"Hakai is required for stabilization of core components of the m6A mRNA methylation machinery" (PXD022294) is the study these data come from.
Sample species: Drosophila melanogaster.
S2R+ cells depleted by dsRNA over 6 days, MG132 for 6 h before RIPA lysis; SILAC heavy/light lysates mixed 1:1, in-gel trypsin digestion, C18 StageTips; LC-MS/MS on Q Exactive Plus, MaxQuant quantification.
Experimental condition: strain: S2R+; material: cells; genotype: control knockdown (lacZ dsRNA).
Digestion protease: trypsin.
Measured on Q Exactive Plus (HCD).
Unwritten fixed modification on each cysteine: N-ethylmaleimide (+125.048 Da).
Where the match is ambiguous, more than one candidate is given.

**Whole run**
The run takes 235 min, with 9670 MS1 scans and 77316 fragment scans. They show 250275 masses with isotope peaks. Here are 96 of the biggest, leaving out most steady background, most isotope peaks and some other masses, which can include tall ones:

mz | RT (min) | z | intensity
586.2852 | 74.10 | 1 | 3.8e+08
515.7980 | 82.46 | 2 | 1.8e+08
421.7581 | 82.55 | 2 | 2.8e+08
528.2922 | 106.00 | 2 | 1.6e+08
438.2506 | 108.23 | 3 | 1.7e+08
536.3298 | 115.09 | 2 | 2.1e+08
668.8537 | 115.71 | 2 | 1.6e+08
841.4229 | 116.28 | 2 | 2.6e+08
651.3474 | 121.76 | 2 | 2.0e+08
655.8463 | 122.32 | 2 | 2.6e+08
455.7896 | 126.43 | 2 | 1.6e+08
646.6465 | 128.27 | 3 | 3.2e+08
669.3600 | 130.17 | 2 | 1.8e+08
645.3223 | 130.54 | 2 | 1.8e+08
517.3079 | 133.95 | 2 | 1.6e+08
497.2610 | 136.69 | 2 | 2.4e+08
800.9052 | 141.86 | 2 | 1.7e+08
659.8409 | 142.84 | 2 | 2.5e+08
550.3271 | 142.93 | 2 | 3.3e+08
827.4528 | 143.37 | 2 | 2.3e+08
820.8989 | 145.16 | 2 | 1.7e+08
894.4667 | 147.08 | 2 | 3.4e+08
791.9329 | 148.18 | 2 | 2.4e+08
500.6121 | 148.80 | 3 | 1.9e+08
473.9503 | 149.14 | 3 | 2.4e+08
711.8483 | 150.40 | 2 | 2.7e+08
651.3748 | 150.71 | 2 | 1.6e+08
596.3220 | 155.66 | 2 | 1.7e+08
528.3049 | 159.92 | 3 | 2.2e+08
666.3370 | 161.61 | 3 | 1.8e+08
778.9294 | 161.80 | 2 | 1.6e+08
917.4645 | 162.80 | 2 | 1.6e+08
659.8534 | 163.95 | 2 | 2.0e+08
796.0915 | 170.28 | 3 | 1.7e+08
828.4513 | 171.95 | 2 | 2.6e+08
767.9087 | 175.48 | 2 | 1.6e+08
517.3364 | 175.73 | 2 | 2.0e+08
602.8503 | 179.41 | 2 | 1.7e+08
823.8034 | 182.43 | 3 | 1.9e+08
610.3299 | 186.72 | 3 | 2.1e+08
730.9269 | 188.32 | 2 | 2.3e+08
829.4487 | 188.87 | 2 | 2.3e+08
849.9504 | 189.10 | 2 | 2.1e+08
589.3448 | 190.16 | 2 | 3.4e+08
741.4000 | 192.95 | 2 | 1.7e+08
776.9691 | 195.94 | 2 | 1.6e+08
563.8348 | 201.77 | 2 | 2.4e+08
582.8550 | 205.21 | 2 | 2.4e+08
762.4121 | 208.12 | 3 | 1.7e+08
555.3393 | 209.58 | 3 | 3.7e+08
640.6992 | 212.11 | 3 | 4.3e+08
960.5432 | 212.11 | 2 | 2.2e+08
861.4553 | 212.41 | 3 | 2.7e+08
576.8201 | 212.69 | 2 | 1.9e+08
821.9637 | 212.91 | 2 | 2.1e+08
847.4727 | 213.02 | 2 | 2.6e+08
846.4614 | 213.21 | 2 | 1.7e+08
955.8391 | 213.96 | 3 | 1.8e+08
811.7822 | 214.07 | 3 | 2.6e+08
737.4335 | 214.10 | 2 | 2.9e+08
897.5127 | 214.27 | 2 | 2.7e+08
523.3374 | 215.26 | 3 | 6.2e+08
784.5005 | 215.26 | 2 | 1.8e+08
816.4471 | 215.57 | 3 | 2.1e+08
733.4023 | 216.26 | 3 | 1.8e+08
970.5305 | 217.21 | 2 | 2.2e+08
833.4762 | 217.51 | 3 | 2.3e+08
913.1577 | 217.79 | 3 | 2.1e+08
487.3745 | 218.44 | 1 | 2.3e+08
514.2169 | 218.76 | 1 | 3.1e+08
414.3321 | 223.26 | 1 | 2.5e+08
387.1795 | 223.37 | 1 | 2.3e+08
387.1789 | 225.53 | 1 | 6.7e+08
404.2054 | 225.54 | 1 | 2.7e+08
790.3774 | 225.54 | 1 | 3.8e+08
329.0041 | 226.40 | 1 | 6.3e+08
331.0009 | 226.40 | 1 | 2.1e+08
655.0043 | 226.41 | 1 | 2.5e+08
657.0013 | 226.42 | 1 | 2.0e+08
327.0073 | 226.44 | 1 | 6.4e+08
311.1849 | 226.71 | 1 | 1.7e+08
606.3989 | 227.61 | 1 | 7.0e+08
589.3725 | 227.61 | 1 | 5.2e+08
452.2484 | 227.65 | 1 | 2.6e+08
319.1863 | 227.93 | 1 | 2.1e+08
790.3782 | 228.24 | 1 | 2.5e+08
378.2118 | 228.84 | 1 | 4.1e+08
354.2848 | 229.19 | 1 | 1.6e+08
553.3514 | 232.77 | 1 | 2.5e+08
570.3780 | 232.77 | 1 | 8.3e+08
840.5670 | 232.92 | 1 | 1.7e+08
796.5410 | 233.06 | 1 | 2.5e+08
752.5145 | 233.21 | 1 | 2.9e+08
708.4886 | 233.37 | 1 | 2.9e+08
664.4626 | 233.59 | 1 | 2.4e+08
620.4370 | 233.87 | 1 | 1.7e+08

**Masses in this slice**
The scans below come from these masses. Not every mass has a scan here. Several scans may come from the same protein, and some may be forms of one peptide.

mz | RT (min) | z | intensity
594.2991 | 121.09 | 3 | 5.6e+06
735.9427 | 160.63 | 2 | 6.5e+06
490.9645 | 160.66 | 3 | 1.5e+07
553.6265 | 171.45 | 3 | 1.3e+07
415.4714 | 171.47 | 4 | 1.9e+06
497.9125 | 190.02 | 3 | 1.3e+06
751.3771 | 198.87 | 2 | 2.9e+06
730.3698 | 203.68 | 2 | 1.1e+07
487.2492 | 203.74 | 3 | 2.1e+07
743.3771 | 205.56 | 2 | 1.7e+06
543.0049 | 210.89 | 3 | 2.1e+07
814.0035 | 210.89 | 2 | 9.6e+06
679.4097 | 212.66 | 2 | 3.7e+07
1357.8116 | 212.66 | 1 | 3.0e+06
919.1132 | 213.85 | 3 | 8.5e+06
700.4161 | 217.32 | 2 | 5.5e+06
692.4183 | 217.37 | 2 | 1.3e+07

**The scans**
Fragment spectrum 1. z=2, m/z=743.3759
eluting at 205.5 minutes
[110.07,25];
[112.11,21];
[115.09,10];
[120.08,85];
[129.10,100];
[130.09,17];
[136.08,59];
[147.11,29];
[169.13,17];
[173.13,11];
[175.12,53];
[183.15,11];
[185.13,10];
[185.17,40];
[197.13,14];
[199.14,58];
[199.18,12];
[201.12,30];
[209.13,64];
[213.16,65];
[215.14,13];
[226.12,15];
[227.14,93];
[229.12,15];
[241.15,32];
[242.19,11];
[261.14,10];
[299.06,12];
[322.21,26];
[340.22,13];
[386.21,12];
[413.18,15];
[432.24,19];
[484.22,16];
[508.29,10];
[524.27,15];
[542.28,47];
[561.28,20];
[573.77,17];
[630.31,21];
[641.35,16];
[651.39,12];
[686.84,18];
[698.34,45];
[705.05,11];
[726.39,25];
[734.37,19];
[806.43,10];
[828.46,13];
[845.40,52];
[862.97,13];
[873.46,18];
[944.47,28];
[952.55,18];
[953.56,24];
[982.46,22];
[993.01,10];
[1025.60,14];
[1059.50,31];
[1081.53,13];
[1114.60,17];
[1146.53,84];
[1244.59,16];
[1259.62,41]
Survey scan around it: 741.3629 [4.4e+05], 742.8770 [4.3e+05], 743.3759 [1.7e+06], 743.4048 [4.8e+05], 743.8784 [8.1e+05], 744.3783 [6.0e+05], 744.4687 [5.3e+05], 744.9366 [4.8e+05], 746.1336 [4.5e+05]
Interpretation: (+26.02)-LSISDVFHEWAR
Conf.: weak
Labelled peaks:
| m/z | ion |
|---|---|
| 175.12 | y1 |
| 432.24 | y3 |
| 561.28 | y4 |
| 698.34 | y5 |
| 845.40 | y6 |
| 944.47 | y7 |
| 1059.50 | y8 |
| 1146.53 | y9 |
| 573.77 | y9++ |
| 1259.62 | y10 |
| 630.31 | y10++ |
| 227.14 | b2 |
| 340.22 | b3 |
| 542.28 | b5 |
| 641.35 | b6 |
| 209.13 | b2-H2O |
| 322.21 | b3-H2O |
| 524.27 | b5-H2O |
| 112.11 | a1 |
| 199.14 | a2 |
| 734.37 | parent-H2O++ |
| 173.13 | int(SI-CO) |
| 201.12 | int(SI) |
| 110.07 | imm H |
| 120.08 | imm F |

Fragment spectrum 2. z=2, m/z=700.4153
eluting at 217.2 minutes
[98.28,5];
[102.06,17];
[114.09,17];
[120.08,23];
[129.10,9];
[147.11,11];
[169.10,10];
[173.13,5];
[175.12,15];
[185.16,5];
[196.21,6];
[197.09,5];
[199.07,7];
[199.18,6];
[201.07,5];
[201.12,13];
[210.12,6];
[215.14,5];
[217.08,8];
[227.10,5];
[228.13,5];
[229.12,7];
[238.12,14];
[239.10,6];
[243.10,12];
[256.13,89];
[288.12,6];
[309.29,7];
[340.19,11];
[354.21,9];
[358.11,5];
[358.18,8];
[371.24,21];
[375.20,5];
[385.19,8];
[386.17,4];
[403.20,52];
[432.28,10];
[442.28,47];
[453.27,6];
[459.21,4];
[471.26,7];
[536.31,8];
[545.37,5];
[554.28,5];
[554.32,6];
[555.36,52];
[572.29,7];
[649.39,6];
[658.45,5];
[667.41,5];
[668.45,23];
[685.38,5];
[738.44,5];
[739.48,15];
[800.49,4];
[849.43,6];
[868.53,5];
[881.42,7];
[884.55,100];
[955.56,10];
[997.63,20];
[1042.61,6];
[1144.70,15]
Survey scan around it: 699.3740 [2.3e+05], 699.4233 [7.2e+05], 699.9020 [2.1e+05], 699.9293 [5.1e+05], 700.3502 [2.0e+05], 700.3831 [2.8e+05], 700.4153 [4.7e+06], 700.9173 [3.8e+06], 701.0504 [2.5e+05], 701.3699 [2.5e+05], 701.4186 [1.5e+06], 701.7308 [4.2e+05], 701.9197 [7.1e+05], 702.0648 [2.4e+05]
Interpretation: (+42.01)-VNFLPEIITLAK
Conf.: weak
Labelled peaks:
| m/z | ion |
|---|---|
| 147.11 | y1 |
| 432.28 | y4 |
| 545.37 | y5 |
| 658.45 | y6 |
| 884.55 | y8 |
| 997.63 | y9 |
| 1144.70 | y10 |
| 256.13 | b2 |
| 403.20 | b3 |
| 129.10 | y1-H2O |
| 201.12 | y2-NH3 |
| 238.12 | b2-H2O |
| 239.10 | b2-NH3 |
| 385.19 | b3-H2O |
| 386.17 | b3-NH3 |
| 114.09 | a1 |
| 228.13 | a2 |
| 375.20 | a3 |
| 215.14 | int(IT) |
| 227.10 | int(PE) |
| 340.19 | int(LPE) |
| 453.27 | int(LPEI) |
| 554.32 | int(PEIIT) |
| 102.06 | imm E |
| 120.08 | imm F |

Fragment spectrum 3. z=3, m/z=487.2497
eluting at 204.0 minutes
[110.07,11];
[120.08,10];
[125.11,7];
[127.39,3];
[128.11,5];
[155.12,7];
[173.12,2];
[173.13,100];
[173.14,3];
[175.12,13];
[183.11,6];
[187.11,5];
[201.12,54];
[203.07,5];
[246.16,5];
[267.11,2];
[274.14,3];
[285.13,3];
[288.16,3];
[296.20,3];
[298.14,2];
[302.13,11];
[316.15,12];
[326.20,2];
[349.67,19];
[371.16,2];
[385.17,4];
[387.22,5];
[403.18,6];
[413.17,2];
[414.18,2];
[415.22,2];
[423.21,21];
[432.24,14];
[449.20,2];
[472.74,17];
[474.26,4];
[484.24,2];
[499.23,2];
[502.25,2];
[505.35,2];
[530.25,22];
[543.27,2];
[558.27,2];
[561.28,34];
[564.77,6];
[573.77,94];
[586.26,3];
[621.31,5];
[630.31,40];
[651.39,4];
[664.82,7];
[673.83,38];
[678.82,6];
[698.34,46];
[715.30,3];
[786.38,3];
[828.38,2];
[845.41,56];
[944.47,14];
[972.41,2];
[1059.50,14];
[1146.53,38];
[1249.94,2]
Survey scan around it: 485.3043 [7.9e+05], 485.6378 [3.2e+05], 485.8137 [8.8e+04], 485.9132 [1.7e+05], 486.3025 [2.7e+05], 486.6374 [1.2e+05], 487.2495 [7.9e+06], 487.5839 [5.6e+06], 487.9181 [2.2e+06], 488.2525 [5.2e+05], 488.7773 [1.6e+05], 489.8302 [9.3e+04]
Interpretation: LSISDVFHEWAR
Conf.: very strong
Labelled peaks:
| m/z | ion |
|---|---|
| 175.12 | y1 |
| 246.16 | y2 |
| 432.24 | y3 |
| 561.28 | y4 |
| 698.34 | y5 |
| 349.67 | y5++ |
| 845.41 | y6 |
| 423.21 | y6++ |
| 944.47 | y7 |
| 472.74 | y7++ |
| 1059.50 | y8 |
| 530.25 | y8++ |
| 1146.53 | y9 |
| 573.77 | y9++ |
| 630.31 | y10++ |
| 673.83 | y11++ |
| 201.12 | b2 |
| 543.27 | y4-H2O |
| 828.38 | y6-NH3 |
| 564.77 | y9-H2O++ |
| 621.31 | y10-H2O++ |
| 664.82 | y11-H2O++ |
| 183.11 | b2-H2O |
| 296.20 | b3-H2O |
| 173.13 | a2 |
| 203.07 | int(SD) |
| 267.11 | int(HE) |
| 285.13 | int(FH) |
| 288.16 | int(SIS) |
| 298.14 | int(ISD-H2O) |
| 302.13 | int(SDV) |
| 316.15 | int(ISD) |
| 403.18 | int(SISD) |
| 414.18 | int(FHE) |
| 415.22 | int(ISDV) |
| 449.20 | int(SDVF) |
| 499.23 | int(DVFH) |
| 110.07 | imm H |
| 120.08 | imm F |

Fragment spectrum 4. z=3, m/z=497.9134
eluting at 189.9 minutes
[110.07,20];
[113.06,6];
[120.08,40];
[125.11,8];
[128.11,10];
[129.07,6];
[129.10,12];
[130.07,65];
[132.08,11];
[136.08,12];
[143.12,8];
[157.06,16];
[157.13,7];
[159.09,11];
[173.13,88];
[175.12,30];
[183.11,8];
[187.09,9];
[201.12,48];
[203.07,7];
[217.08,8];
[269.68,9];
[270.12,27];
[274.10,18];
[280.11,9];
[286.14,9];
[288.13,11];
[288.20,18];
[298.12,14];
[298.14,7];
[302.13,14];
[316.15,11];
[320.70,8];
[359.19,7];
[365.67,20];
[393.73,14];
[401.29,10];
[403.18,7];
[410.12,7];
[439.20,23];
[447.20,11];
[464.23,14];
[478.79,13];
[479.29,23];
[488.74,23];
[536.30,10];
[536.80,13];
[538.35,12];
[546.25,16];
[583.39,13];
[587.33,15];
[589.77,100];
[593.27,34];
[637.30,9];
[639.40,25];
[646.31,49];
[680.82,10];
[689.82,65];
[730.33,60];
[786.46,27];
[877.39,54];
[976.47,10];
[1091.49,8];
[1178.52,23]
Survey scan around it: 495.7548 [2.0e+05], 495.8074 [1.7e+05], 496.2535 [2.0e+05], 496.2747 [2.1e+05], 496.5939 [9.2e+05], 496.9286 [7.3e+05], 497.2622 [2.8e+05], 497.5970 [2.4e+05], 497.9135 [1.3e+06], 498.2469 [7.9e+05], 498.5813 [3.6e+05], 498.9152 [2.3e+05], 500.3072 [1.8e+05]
Against scan 3, the neutral mass is about 31.99 Da heavier. Recurring here: scan 3's b2 and y1. Moved by the same mass, divided by the ion's charge: that scan's y3 to 464.23, y4 to 593.27, y5 to 730.33, y5++ to 365.67, y6 to 877.39.
Interpretation: LSISDVFHEW(+31.99)AR
Conf.: strong
Labelled peaks:
| m/z | ion |
|---|---|
| 175.12 | y1 |
| 464.23 | y3 |
| 593.27 | y4 |
| 730.33 | y5 |
| 365.67 | y5++ |
| 877.39 | y6 |
| 439.20 | y6++ |
| 976.47 | y7 |
| 488.74 | y7++ |
| 1091.49 | y8 |
| 546.25 | y8++ |
| 1178.52 | y9 |
| 589.77 | y9++ |
| 646.31 | y10++ |
| 689.82 | y11++ |
| 201.12 | b2 |
| 447.20 | y3-NH3 |
| 288.13 | y4-H2O++ |
| 637.30 | y10-H2O++ |
| 680.82 | y11-H2O++ |
| 183.11 | b2-H2O |
| 173.13 | a2 |
| 203.07 | int(SD) |
| 298.14 | int(ISD-H2O) |
| 302.13 | int(SDV) |
| 316.15 | int(ISD) |
| 403.18 | int(SISD) |
| 110.07 | imm H |
| 120.08 | imm F |
| 159.09 | imm W |

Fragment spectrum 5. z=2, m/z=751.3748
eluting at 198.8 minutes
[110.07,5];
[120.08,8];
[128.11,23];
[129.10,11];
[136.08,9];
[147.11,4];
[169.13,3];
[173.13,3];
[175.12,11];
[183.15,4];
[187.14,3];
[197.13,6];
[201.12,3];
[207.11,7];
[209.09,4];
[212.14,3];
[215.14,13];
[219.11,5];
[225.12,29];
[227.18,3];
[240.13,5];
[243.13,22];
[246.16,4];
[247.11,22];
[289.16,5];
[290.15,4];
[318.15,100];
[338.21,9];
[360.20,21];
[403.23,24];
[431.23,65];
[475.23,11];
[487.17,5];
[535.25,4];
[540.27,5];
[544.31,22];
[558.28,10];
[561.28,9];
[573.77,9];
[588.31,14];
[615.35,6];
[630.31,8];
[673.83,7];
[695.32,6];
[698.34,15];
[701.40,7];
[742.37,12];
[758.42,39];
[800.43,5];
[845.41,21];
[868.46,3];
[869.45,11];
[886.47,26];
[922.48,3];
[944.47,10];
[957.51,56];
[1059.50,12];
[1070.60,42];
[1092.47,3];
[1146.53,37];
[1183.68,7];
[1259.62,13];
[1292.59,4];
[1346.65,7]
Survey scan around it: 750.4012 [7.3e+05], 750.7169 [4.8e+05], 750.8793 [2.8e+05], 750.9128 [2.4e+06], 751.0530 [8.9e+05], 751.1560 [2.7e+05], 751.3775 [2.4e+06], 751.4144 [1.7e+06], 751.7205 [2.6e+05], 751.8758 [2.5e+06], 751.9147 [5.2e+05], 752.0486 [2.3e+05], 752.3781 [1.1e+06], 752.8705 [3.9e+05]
Relative to scan 3, the neutral mass is about 42.01 Da heavier. Shared peaks include scan 3's y5, y6, y7, y8, y9, y9++, y10++ and y11++. Moved by the same mass: scan 3's b2 to 243.13.
Interpretation: (+42.01)-LSISDVFHEWAR
Conf.: moderate
Labelled peaks:
| m/z | ion |
|---|---|
| 175.12 | y1 |
| 246.16 | y2 |
| 561.28 | y4 |
| 698.34 | y5 |
| 845.41 | y6 |
| 944.47 | y7 |
| 1059.50 | y8 |
| 1146.53 | y9 |
| 573.77 | y9++ |
| 1259.62 | y10 |
| 630.31 | y10++ |
| 1346.65 | y11 |
| 673.83 | y11++ |
| 243.13 | b2 |
| 558.28 | b5 |
| 225.12 | b2-H2O |
| 338.21 | b3-H2O |
| 540.27 | b5-H2O |
| 128.11 | a1 |
| 215.14 | a2 |
| 742.37 | parent-H2O++ |
| 110.07 | imm H |
| 120.08 | imm F |

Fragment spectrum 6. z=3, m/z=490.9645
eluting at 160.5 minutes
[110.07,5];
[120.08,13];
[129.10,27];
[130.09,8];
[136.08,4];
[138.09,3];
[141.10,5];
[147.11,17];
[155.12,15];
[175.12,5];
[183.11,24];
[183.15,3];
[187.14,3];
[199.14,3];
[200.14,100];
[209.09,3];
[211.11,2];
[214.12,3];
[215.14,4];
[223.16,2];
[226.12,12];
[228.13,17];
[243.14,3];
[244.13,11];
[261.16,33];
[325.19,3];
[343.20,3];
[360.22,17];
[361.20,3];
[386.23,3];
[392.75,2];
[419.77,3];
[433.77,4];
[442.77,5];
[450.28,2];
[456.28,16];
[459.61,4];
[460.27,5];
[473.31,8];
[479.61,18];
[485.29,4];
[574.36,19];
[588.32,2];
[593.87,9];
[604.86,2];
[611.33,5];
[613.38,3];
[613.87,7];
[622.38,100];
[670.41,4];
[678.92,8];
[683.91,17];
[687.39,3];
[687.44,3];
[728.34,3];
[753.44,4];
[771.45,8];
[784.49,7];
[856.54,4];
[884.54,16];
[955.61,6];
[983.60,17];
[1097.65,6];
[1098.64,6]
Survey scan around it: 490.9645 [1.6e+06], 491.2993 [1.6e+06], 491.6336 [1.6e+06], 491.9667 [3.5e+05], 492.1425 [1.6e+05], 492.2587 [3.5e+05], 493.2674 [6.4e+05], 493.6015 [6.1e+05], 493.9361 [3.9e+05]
Interpretation: NLGFRVPLTIVNK
Conf.: very strong
Labelled peaks:
| m/z | ion |
|---|---|
| 147.11 | y1 |
| 261.16 | y2 |
| 360.22 | y3 |
| 473.31 | y4 |
| 574.36 | y5 |
| 687.44 | y6 |
| 784.49 | y7 |
| 392.75 | y7++ |
| 593.87 | y10++ |
| 622.38 | y11++ |
| 678.92 | y12++ |
| 228.13 | b2 |
| 588.32 | b5 |
| 687.39 | b6 |
| 129.10 | y1-H2O |
| 130.09 | y1-NH3 |
| 243.14 | y2-H2O |
| 244.13 | y2-NH3 |
| 343.20 | y3-NH3 |
| 456.28 | y4-NH3 |
| 670.41 | y6-NH3 |
| 433.77 | y8-NH3++ |
| 613.38 | y11-H2O++ |
| 613.87 | y11-NH3++ |
| 211.11 | b2-NH3 |
| 200.14 | a2 |
| 485.29 | parent-NH3+++ |
| 187.14 | int(LT-CO) |
| 214.12 | int(VN) |
| 215.14 | int(LT) |
| 361.20 | int(GFR) |
| 460.27 | int(GFRV) |
| 120.08 | imm F |

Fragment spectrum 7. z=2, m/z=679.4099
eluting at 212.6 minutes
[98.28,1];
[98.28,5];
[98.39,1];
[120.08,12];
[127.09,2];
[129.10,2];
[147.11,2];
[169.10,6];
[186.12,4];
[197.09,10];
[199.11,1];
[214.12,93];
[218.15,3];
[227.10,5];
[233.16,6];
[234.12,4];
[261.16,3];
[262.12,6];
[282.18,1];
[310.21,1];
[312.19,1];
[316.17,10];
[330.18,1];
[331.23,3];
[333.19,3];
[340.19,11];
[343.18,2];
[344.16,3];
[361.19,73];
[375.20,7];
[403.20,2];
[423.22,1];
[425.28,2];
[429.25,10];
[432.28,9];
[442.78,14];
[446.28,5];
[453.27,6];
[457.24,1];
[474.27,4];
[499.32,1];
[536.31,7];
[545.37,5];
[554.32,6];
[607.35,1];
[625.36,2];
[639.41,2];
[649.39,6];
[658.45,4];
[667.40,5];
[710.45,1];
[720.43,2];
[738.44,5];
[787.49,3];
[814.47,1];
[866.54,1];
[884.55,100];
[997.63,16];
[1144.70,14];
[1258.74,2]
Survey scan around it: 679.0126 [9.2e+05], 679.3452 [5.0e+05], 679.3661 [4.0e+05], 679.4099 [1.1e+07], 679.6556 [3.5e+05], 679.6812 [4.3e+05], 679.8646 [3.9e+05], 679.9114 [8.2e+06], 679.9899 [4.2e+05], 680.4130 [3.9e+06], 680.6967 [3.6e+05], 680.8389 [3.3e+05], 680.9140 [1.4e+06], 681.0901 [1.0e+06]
Interpretation: VNFLPEIITLAK
Conf.: very strong
Labelled peaks:
| m/z | ion |
|---|---|
| 147.11 | y1 |
| 218.15 | y2 |
| 331.23 | y3 |
| 432.28 | y4 |
| 545.37 | y5 |
| 658.45 | y6 |
| 787.49 | y7 |
| 884.55 | y8 |
| 442.78 | y8++ |
| 997.63 | y9 |
| 499.32 | y9++ |
| 1144.70 | y10 |
| 1258.74 | y11 |
| 214.12 | b2 |
| 361.19 | b3 |
| 474.27 | b4 |
| 129.10 | y1-H2O |
| 866.54 | y8-H2O |
| 197.09 | b2-NH3 |
| 343.18 | b3-H2O |
| 344.16 | b3-NH3 |
| 457.24 | b4-NH3 |
| 186.12 | a2 |
| 333.19 | a3 |
| 446.28 | a4 |
| 199.11 | int(PE-CO) |
| 227.10 | int(PE) |
| 233.16 | int(FL-CO) |
| 234.12 | int(NF-CO) |
| 261.16 | int(FL) |
| 262.12 | int(NF) |
| 340.19 | int(LPE) |
| 375.20 | int(NFL) |
| 453.27 | int(LPEI) |
| 554.32 | int(PEIIT) |
| 667.40 | int(PEIITL) |
| 120.08 | imm F |

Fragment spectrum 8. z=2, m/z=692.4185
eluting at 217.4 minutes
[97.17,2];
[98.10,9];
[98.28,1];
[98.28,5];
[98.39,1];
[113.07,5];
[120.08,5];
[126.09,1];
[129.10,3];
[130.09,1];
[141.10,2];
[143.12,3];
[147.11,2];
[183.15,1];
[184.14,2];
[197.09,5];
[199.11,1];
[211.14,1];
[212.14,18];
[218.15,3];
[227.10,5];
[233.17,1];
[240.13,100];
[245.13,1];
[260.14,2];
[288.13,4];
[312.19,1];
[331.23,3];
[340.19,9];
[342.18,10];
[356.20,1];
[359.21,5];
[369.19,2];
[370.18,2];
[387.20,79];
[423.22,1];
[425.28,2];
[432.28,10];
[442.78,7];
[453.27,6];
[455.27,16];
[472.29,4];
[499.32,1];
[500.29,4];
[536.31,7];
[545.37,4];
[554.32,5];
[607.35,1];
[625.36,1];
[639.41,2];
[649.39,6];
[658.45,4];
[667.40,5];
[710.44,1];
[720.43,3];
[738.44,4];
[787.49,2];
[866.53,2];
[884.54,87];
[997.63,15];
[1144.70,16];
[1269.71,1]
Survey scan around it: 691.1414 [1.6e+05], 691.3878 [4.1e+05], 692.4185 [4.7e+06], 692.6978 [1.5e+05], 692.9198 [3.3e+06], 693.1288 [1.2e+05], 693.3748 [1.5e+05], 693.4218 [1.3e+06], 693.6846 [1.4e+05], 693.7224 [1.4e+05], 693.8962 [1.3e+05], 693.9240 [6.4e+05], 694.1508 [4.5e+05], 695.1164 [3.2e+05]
Relative to scan 7, the neutral mass is about 26.02 Da heavier. Recurring here: scan 7's y5, y6, y7, y8, y8++, y9, y9++ and y10. Shifted by that mass: that scan's b2 to 240.13, b3 to 387.20, b4 to 500.29.
Interpretation: (+26.02)-VNFLPEIITLAK
Conf.: moderate
Labelled peaks:
| m/z | ion |
|---|---|
| 147.11 | y1 |
| 218.15 | y2 |
| 331.23 | y3 |
| 432.28 | y4 |
| 545.37 | y5 |
| 658.45 | y6 |
| 787.49 | y7 |
| 884.54 | y8 |
| 442.78 | y8++ |
| 997.63 | y9 |
| 499.32 | y9++ |
| 1144.70 | y10 |
| 126.09 | b1 |
| 240.13 | b2 |
| 387.20 | b3 |
| 500.29 | b4 |
| 129.10 | y1-H2O |
| 130.09 | y1-NH3 |
| 866.53 | y8-H2O |
| 369.19 | b3-H2O |
| 370.18 | b3-NH3 |
| 98.10 | a1 |
| 212.14 | a2 |
| 359.21 | a3 |
| 472.29 | a4 |
| 183.15 | int(LP-CO) |
| 199.11 | int(PE-CO) |
| 211.14 | int(LP) |
| 227.10 | int(PE) |
| 340.19 | int(LPE) |
| 453.27 | int(LPEI) |
| 554.32 | int(PEIIT) |
| 667.40 | int(PEIITL) |
| 120.08 | imm F |

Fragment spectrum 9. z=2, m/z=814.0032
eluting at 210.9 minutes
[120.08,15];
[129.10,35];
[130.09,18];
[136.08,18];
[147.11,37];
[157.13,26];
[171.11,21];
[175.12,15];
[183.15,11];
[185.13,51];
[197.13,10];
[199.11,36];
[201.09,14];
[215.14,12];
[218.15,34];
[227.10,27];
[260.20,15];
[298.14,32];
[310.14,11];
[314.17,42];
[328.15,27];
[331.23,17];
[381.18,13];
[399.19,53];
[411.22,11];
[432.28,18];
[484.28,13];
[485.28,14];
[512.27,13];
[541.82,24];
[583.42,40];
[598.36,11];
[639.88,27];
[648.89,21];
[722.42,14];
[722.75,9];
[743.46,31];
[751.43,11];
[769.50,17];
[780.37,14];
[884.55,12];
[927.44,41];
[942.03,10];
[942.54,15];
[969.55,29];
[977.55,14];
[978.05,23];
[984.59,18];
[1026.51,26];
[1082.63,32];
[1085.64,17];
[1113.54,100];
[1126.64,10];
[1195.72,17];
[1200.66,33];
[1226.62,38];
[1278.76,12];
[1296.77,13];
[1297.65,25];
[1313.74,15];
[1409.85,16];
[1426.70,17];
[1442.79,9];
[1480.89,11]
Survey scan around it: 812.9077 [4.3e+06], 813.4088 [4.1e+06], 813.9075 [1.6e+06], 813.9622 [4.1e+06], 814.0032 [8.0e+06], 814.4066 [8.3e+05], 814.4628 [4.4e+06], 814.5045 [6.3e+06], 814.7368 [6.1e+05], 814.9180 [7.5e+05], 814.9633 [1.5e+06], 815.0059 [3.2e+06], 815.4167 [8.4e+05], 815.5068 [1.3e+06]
Compared with scan 7, this peptide measures about 269.19 Da heavier. Shared peaks include that scan's y1, y2, y3, y4 and y8. Moved by the same mass: scan 7's b4 to 743.46 (b6 here).
Interpretation: LRVNFLPEIITLAK
Conf.: very strong
Labelled peaks:
| m/z | ion |
|---|---|
| 147.11 | y1 |
| 218.15 | y2 |
| 331.23 | y3 |
| 432.28 | y4 |
| 884.55 | y8 |
| 743.46 | b6 |
| 969.55 | b8 |
| 485.28 | b8++ |
| 1082.63 | b9 |
| 541.82 | b9++ |
| 1195.72 | b10 |
| 598.36 | b10++ |
| 1296.77 | b11 |
| 648.89 | b11++ |
| 1409.85 | b12 |
| 1480.89 | b13 |
| 129.10 | y1-H2O |
| 130.09 | y1-NH3 |
| 1278.76 | b11-H2O |
| 639.88 | b11-H2O++ |
| 120.08 | imm F |
Looks chimeric with: TPEAISVFTLYCR, charge 2, m/z 812.91; its peaks: y1 175.12, b2 199.11, b3 328.15, b4 399.19, b5 512.27, y5 780.37, y6 927.44, y7 1026.51, y8 1113.54, y9 1226.62, y10 1297.65, y11 1426.70

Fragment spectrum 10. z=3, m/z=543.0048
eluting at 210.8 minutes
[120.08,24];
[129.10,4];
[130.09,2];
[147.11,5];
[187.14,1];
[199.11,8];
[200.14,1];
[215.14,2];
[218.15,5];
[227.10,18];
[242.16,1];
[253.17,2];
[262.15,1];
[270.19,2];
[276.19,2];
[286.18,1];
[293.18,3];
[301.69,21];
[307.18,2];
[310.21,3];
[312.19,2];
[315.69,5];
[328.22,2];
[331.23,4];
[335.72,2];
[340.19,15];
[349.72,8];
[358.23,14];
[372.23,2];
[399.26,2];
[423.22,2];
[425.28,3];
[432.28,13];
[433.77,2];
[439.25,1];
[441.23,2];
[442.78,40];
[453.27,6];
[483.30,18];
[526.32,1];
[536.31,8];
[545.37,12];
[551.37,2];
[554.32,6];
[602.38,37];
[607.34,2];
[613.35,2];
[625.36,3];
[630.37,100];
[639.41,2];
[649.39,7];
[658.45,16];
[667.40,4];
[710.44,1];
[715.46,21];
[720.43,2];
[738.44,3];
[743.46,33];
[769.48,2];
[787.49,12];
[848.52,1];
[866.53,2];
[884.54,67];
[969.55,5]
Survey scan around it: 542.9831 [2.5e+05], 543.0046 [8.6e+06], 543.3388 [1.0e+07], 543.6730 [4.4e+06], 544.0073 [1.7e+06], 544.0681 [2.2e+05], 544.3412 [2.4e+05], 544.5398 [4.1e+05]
The same neutral mass as scan 9, in a different charge state and at about the same time. Recurring here: that scan's b6, b8, y1, y2, y3, y4 and y8.
Interpretation: LRVNFLPEIITLAK
Conf.: very strong
Labelled peaks:
| m/z | ion |
|---|---|
| 147.11 | y1 |
| 218.15 | y2 |
| 331.23 | y3 |
| 432.28 | y4 |
| 545.37 | y5 |
| 658.45 | y6 |
| 787.49 | y7 |
| 884.54 | y8 |
| 442.78 | y8++ |
| 453.27 | y12+++ |
| 270.19 | b2 |
| 483.30 | b4 |
| 242.16 | b4++ |
| 630.37 | b5 |
| 315.69 | b5++ |
| 743.46 | b6 |
| 372.23 | b6++ |
| 969.55 | b8 |
| 129.10 | y1-H2O |
| 130.09 | y1-NH3 |
| 200.14 | y2-H2O |
| 769.48 | y7-H2O |
| 866.53 | y8-H2O |
| 433.77 | y8-H2O++ |
| 253.17 | b2-NH3 |
| 613.35 | b5-NH3 |
| 307.18 | b5-NH3++ |
| 602.38 | a5 |
| 715.46 | a6 |
| 187.14 | int(IT-CO) |
| 199.11 | int(PE-CO) |
| 215.14 | int(IT) |
| 227.10 | int(PE) |
| 286.18 | int(TLA) |
| 310.21 | int(IIT-H2O) |
| 328.22 | int(IIT) |
| 340.19 | int(LPE) |
| 399.26 | int(ITLA) |
| 554.32 | int(PEIIT) |
| 667.40 | int(PEIITL) |
| 120.08 | imm F |

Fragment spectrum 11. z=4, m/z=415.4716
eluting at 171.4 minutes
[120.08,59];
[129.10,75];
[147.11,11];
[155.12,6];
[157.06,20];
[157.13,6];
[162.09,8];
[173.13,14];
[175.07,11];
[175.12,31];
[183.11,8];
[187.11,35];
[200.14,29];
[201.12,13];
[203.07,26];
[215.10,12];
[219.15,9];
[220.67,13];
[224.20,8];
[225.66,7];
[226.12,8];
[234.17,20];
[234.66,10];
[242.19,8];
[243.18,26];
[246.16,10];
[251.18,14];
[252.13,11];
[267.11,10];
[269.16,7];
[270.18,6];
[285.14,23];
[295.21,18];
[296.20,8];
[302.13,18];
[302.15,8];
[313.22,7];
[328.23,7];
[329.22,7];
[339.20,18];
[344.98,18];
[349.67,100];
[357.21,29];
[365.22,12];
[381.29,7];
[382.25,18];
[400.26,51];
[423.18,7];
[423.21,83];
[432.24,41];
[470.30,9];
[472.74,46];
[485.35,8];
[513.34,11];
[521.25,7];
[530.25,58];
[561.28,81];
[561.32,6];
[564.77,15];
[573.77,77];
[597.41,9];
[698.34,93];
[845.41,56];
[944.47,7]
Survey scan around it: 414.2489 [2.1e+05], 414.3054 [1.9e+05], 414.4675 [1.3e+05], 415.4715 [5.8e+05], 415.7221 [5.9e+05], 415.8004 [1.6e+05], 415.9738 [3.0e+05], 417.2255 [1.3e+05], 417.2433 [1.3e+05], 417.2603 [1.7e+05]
Compared with scan 3, this peptide measures about 199.13 Da heavier. Recurring here: that scan's y5, y5++, y6, y6++, y7, y7++, y8++ and y9++. Shifted by that mass: scan 3's b2 to 400.26 (b4 here).
Interpretation: AKLSISDVFHEWAR
Conf.: very strong
Labelled peaks:
| m/z | ion |
|---|---|
| 175.12 | y1 |
| 246.16 | y2 |
| 432.24 | y3 |
| 561.28 | y4 |
| 698.34 | y5 |
| 349.67 | y5++ |
| 845.41 | y6 |
| 423.21 | y6++ |
| 944.47 | y7 |
| 472.74 | y7++ |
| 530.25 | y8++ |
| 573.77 | y9++ |
| 200.14 | b2 |
| 313.22 | b3 |
| 400.26 | b4 |
| 513.34 | b5 |
| 521.25 | y8-H2O++ |
| 564.77 | y9-H2O++ |
| 183.11 | b2-NH3 |
| 295.21 | b3-H2O |
| 296.20 | b3-NH3 |
| 382.25 | b4-H2O |
| 485.35 | a5 |
| 173.13 | int(LS-CO) |
| 175.07 | int(SD-CO) |
| 187.11 | int(DV-CO) |
| 201.12 | int(LS) |
| 203.07 | int(SD) |
| 215.10 | int(DV) |
| 242.19 | int(KL) |
| 267.11 | int(HE) |
| 285.14 | int(FH) |
| 302.13 | int(SDV) |
| 329.22 | int(KLS) |
| 120.08 | imm F |

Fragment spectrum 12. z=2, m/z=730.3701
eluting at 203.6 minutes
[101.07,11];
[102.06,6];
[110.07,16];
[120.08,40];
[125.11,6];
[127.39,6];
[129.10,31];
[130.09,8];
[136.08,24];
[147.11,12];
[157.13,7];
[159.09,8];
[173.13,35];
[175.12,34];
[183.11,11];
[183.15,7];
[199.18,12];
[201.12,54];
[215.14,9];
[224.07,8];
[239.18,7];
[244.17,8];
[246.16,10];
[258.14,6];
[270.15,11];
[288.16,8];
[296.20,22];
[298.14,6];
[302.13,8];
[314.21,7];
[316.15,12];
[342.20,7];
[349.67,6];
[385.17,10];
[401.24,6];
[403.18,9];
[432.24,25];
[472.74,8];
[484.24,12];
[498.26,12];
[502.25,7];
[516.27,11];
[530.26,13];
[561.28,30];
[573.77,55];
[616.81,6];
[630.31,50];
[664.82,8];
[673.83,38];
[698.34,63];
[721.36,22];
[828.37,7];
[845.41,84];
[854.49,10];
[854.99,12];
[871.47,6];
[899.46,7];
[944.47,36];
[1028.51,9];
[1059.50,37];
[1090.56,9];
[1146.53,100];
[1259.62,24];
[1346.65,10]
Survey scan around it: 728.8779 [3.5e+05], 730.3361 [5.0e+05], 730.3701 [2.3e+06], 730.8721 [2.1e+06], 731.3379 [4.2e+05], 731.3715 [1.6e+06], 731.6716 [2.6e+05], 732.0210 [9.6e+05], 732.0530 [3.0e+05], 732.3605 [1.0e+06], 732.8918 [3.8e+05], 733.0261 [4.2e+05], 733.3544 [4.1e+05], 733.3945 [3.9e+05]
The same neutral mass as scan 3, at another charge and at about the same time. Shared peaks include scan 3's y7, y7++, y8, y8++, y9, y9++, y10++ and y11++.
Interpretation: LSISDVFHEWAR
Conf.: very strong
Labelled peaks:
| m/z | ion |
|---|---|
| 175.12 | y1 |
| 246.16 | y2 |
| 432.24 | y3 |
| 561.28 | y4 |
| 698.34 | y5 |
| 845.41 | y6 |
| 944.47 | y7 |
| 472.74 | y7++ |
| 1059.50 | y8 |
| 530.26 | y8++ |
| 1146.53 | y9 |
| 573.77 | y9++ |
| 1259.62 | y10 |
| 630.31 | y10++ |
| 1346.65 | y11 |
| 673.83 | y11++ |
| 201.12 | b2 |
| 314.21 | b3 |
| 401.24 | b4 |
| 516.27 | b5 |
| 899.46 | b8 |
| 1028.51 | b9 |
| 828.37 | y6-NH3 |
| 664.82 | y11-H2O++ |
| 183.11 | b2-H2O |
| 296.20 | b3-H2O |
| 498.26 | b5-H2O |
| 173.13 | a2 |
| 871.47 | a8 |
| 721.36 | parent-H2O++ |
| 270.15 | int(SIS-H2O) |
| 288.16 | int(SIS) |
| 298.14 | int(ISD-H2O) |
| 302.13 | int(SDV) |
| 316.15 | int(ISD) |
| 403.18 | int(SISD) |
| 102.06 | imm E |
| 110.07 | imm H |
| 120.08 | imm F |
| 159.09 | imm W |

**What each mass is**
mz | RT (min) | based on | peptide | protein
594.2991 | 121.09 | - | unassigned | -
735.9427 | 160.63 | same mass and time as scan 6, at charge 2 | NLGFRVPLTIVNK | Dhc64C
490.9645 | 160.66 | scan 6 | NLGFRVPLTIVNK | Dhc64C
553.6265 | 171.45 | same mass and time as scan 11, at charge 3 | AKLSISDVFHEWAR | Dhc64C
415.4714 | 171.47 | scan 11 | AKLSISDVFHEWAR | Dhc64C
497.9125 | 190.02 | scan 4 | LSISDVFHEW(+31.99)AR | Dhc64C
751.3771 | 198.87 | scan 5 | (+42.01)-LSISDVFHEWAR (uncertain) | Dhc64C, if the peptide is right
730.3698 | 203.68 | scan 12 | LSISDVFHEWAR | Dhc64C
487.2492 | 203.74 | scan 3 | LSISDVFHEWAR | Dhc64C
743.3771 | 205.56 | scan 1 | (+26.02)-LSISDVFHEWAR (uncertain) | Dhc64C, if the peptide is right
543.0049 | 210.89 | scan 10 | LRVNFLPEIITLAK | Dhc64C
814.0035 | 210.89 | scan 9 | LRVNFLPEIITLAK | Dhc64C
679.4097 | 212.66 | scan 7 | VNFLPEIITLAK | Dhc64C
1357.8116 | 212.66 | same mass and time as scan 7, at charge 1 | VNFLPEIITLAK | Dhc64C
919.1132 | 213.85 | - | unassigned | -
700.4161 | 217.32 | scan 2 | (+42.01)-VNFLPEIITLAK (uncertain) | Dhc64C, if the peptide is right
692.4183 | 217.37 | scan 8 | (+26.02)-VNFLPEIITLAK (uncertain) | Dhc64C, if the peptide is right

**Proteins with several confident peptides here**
- Scans 3, 4, 6, 7, 9, 10, 11 and 12: 5 peptides of Dynein heavy chain, cytoplasmic (Dhc64C, P37276). These scans cover residues 685-698, 729-742 and 749-761 of its 4639 residues. Scans 1, 2, 5 and 8 may belong here too.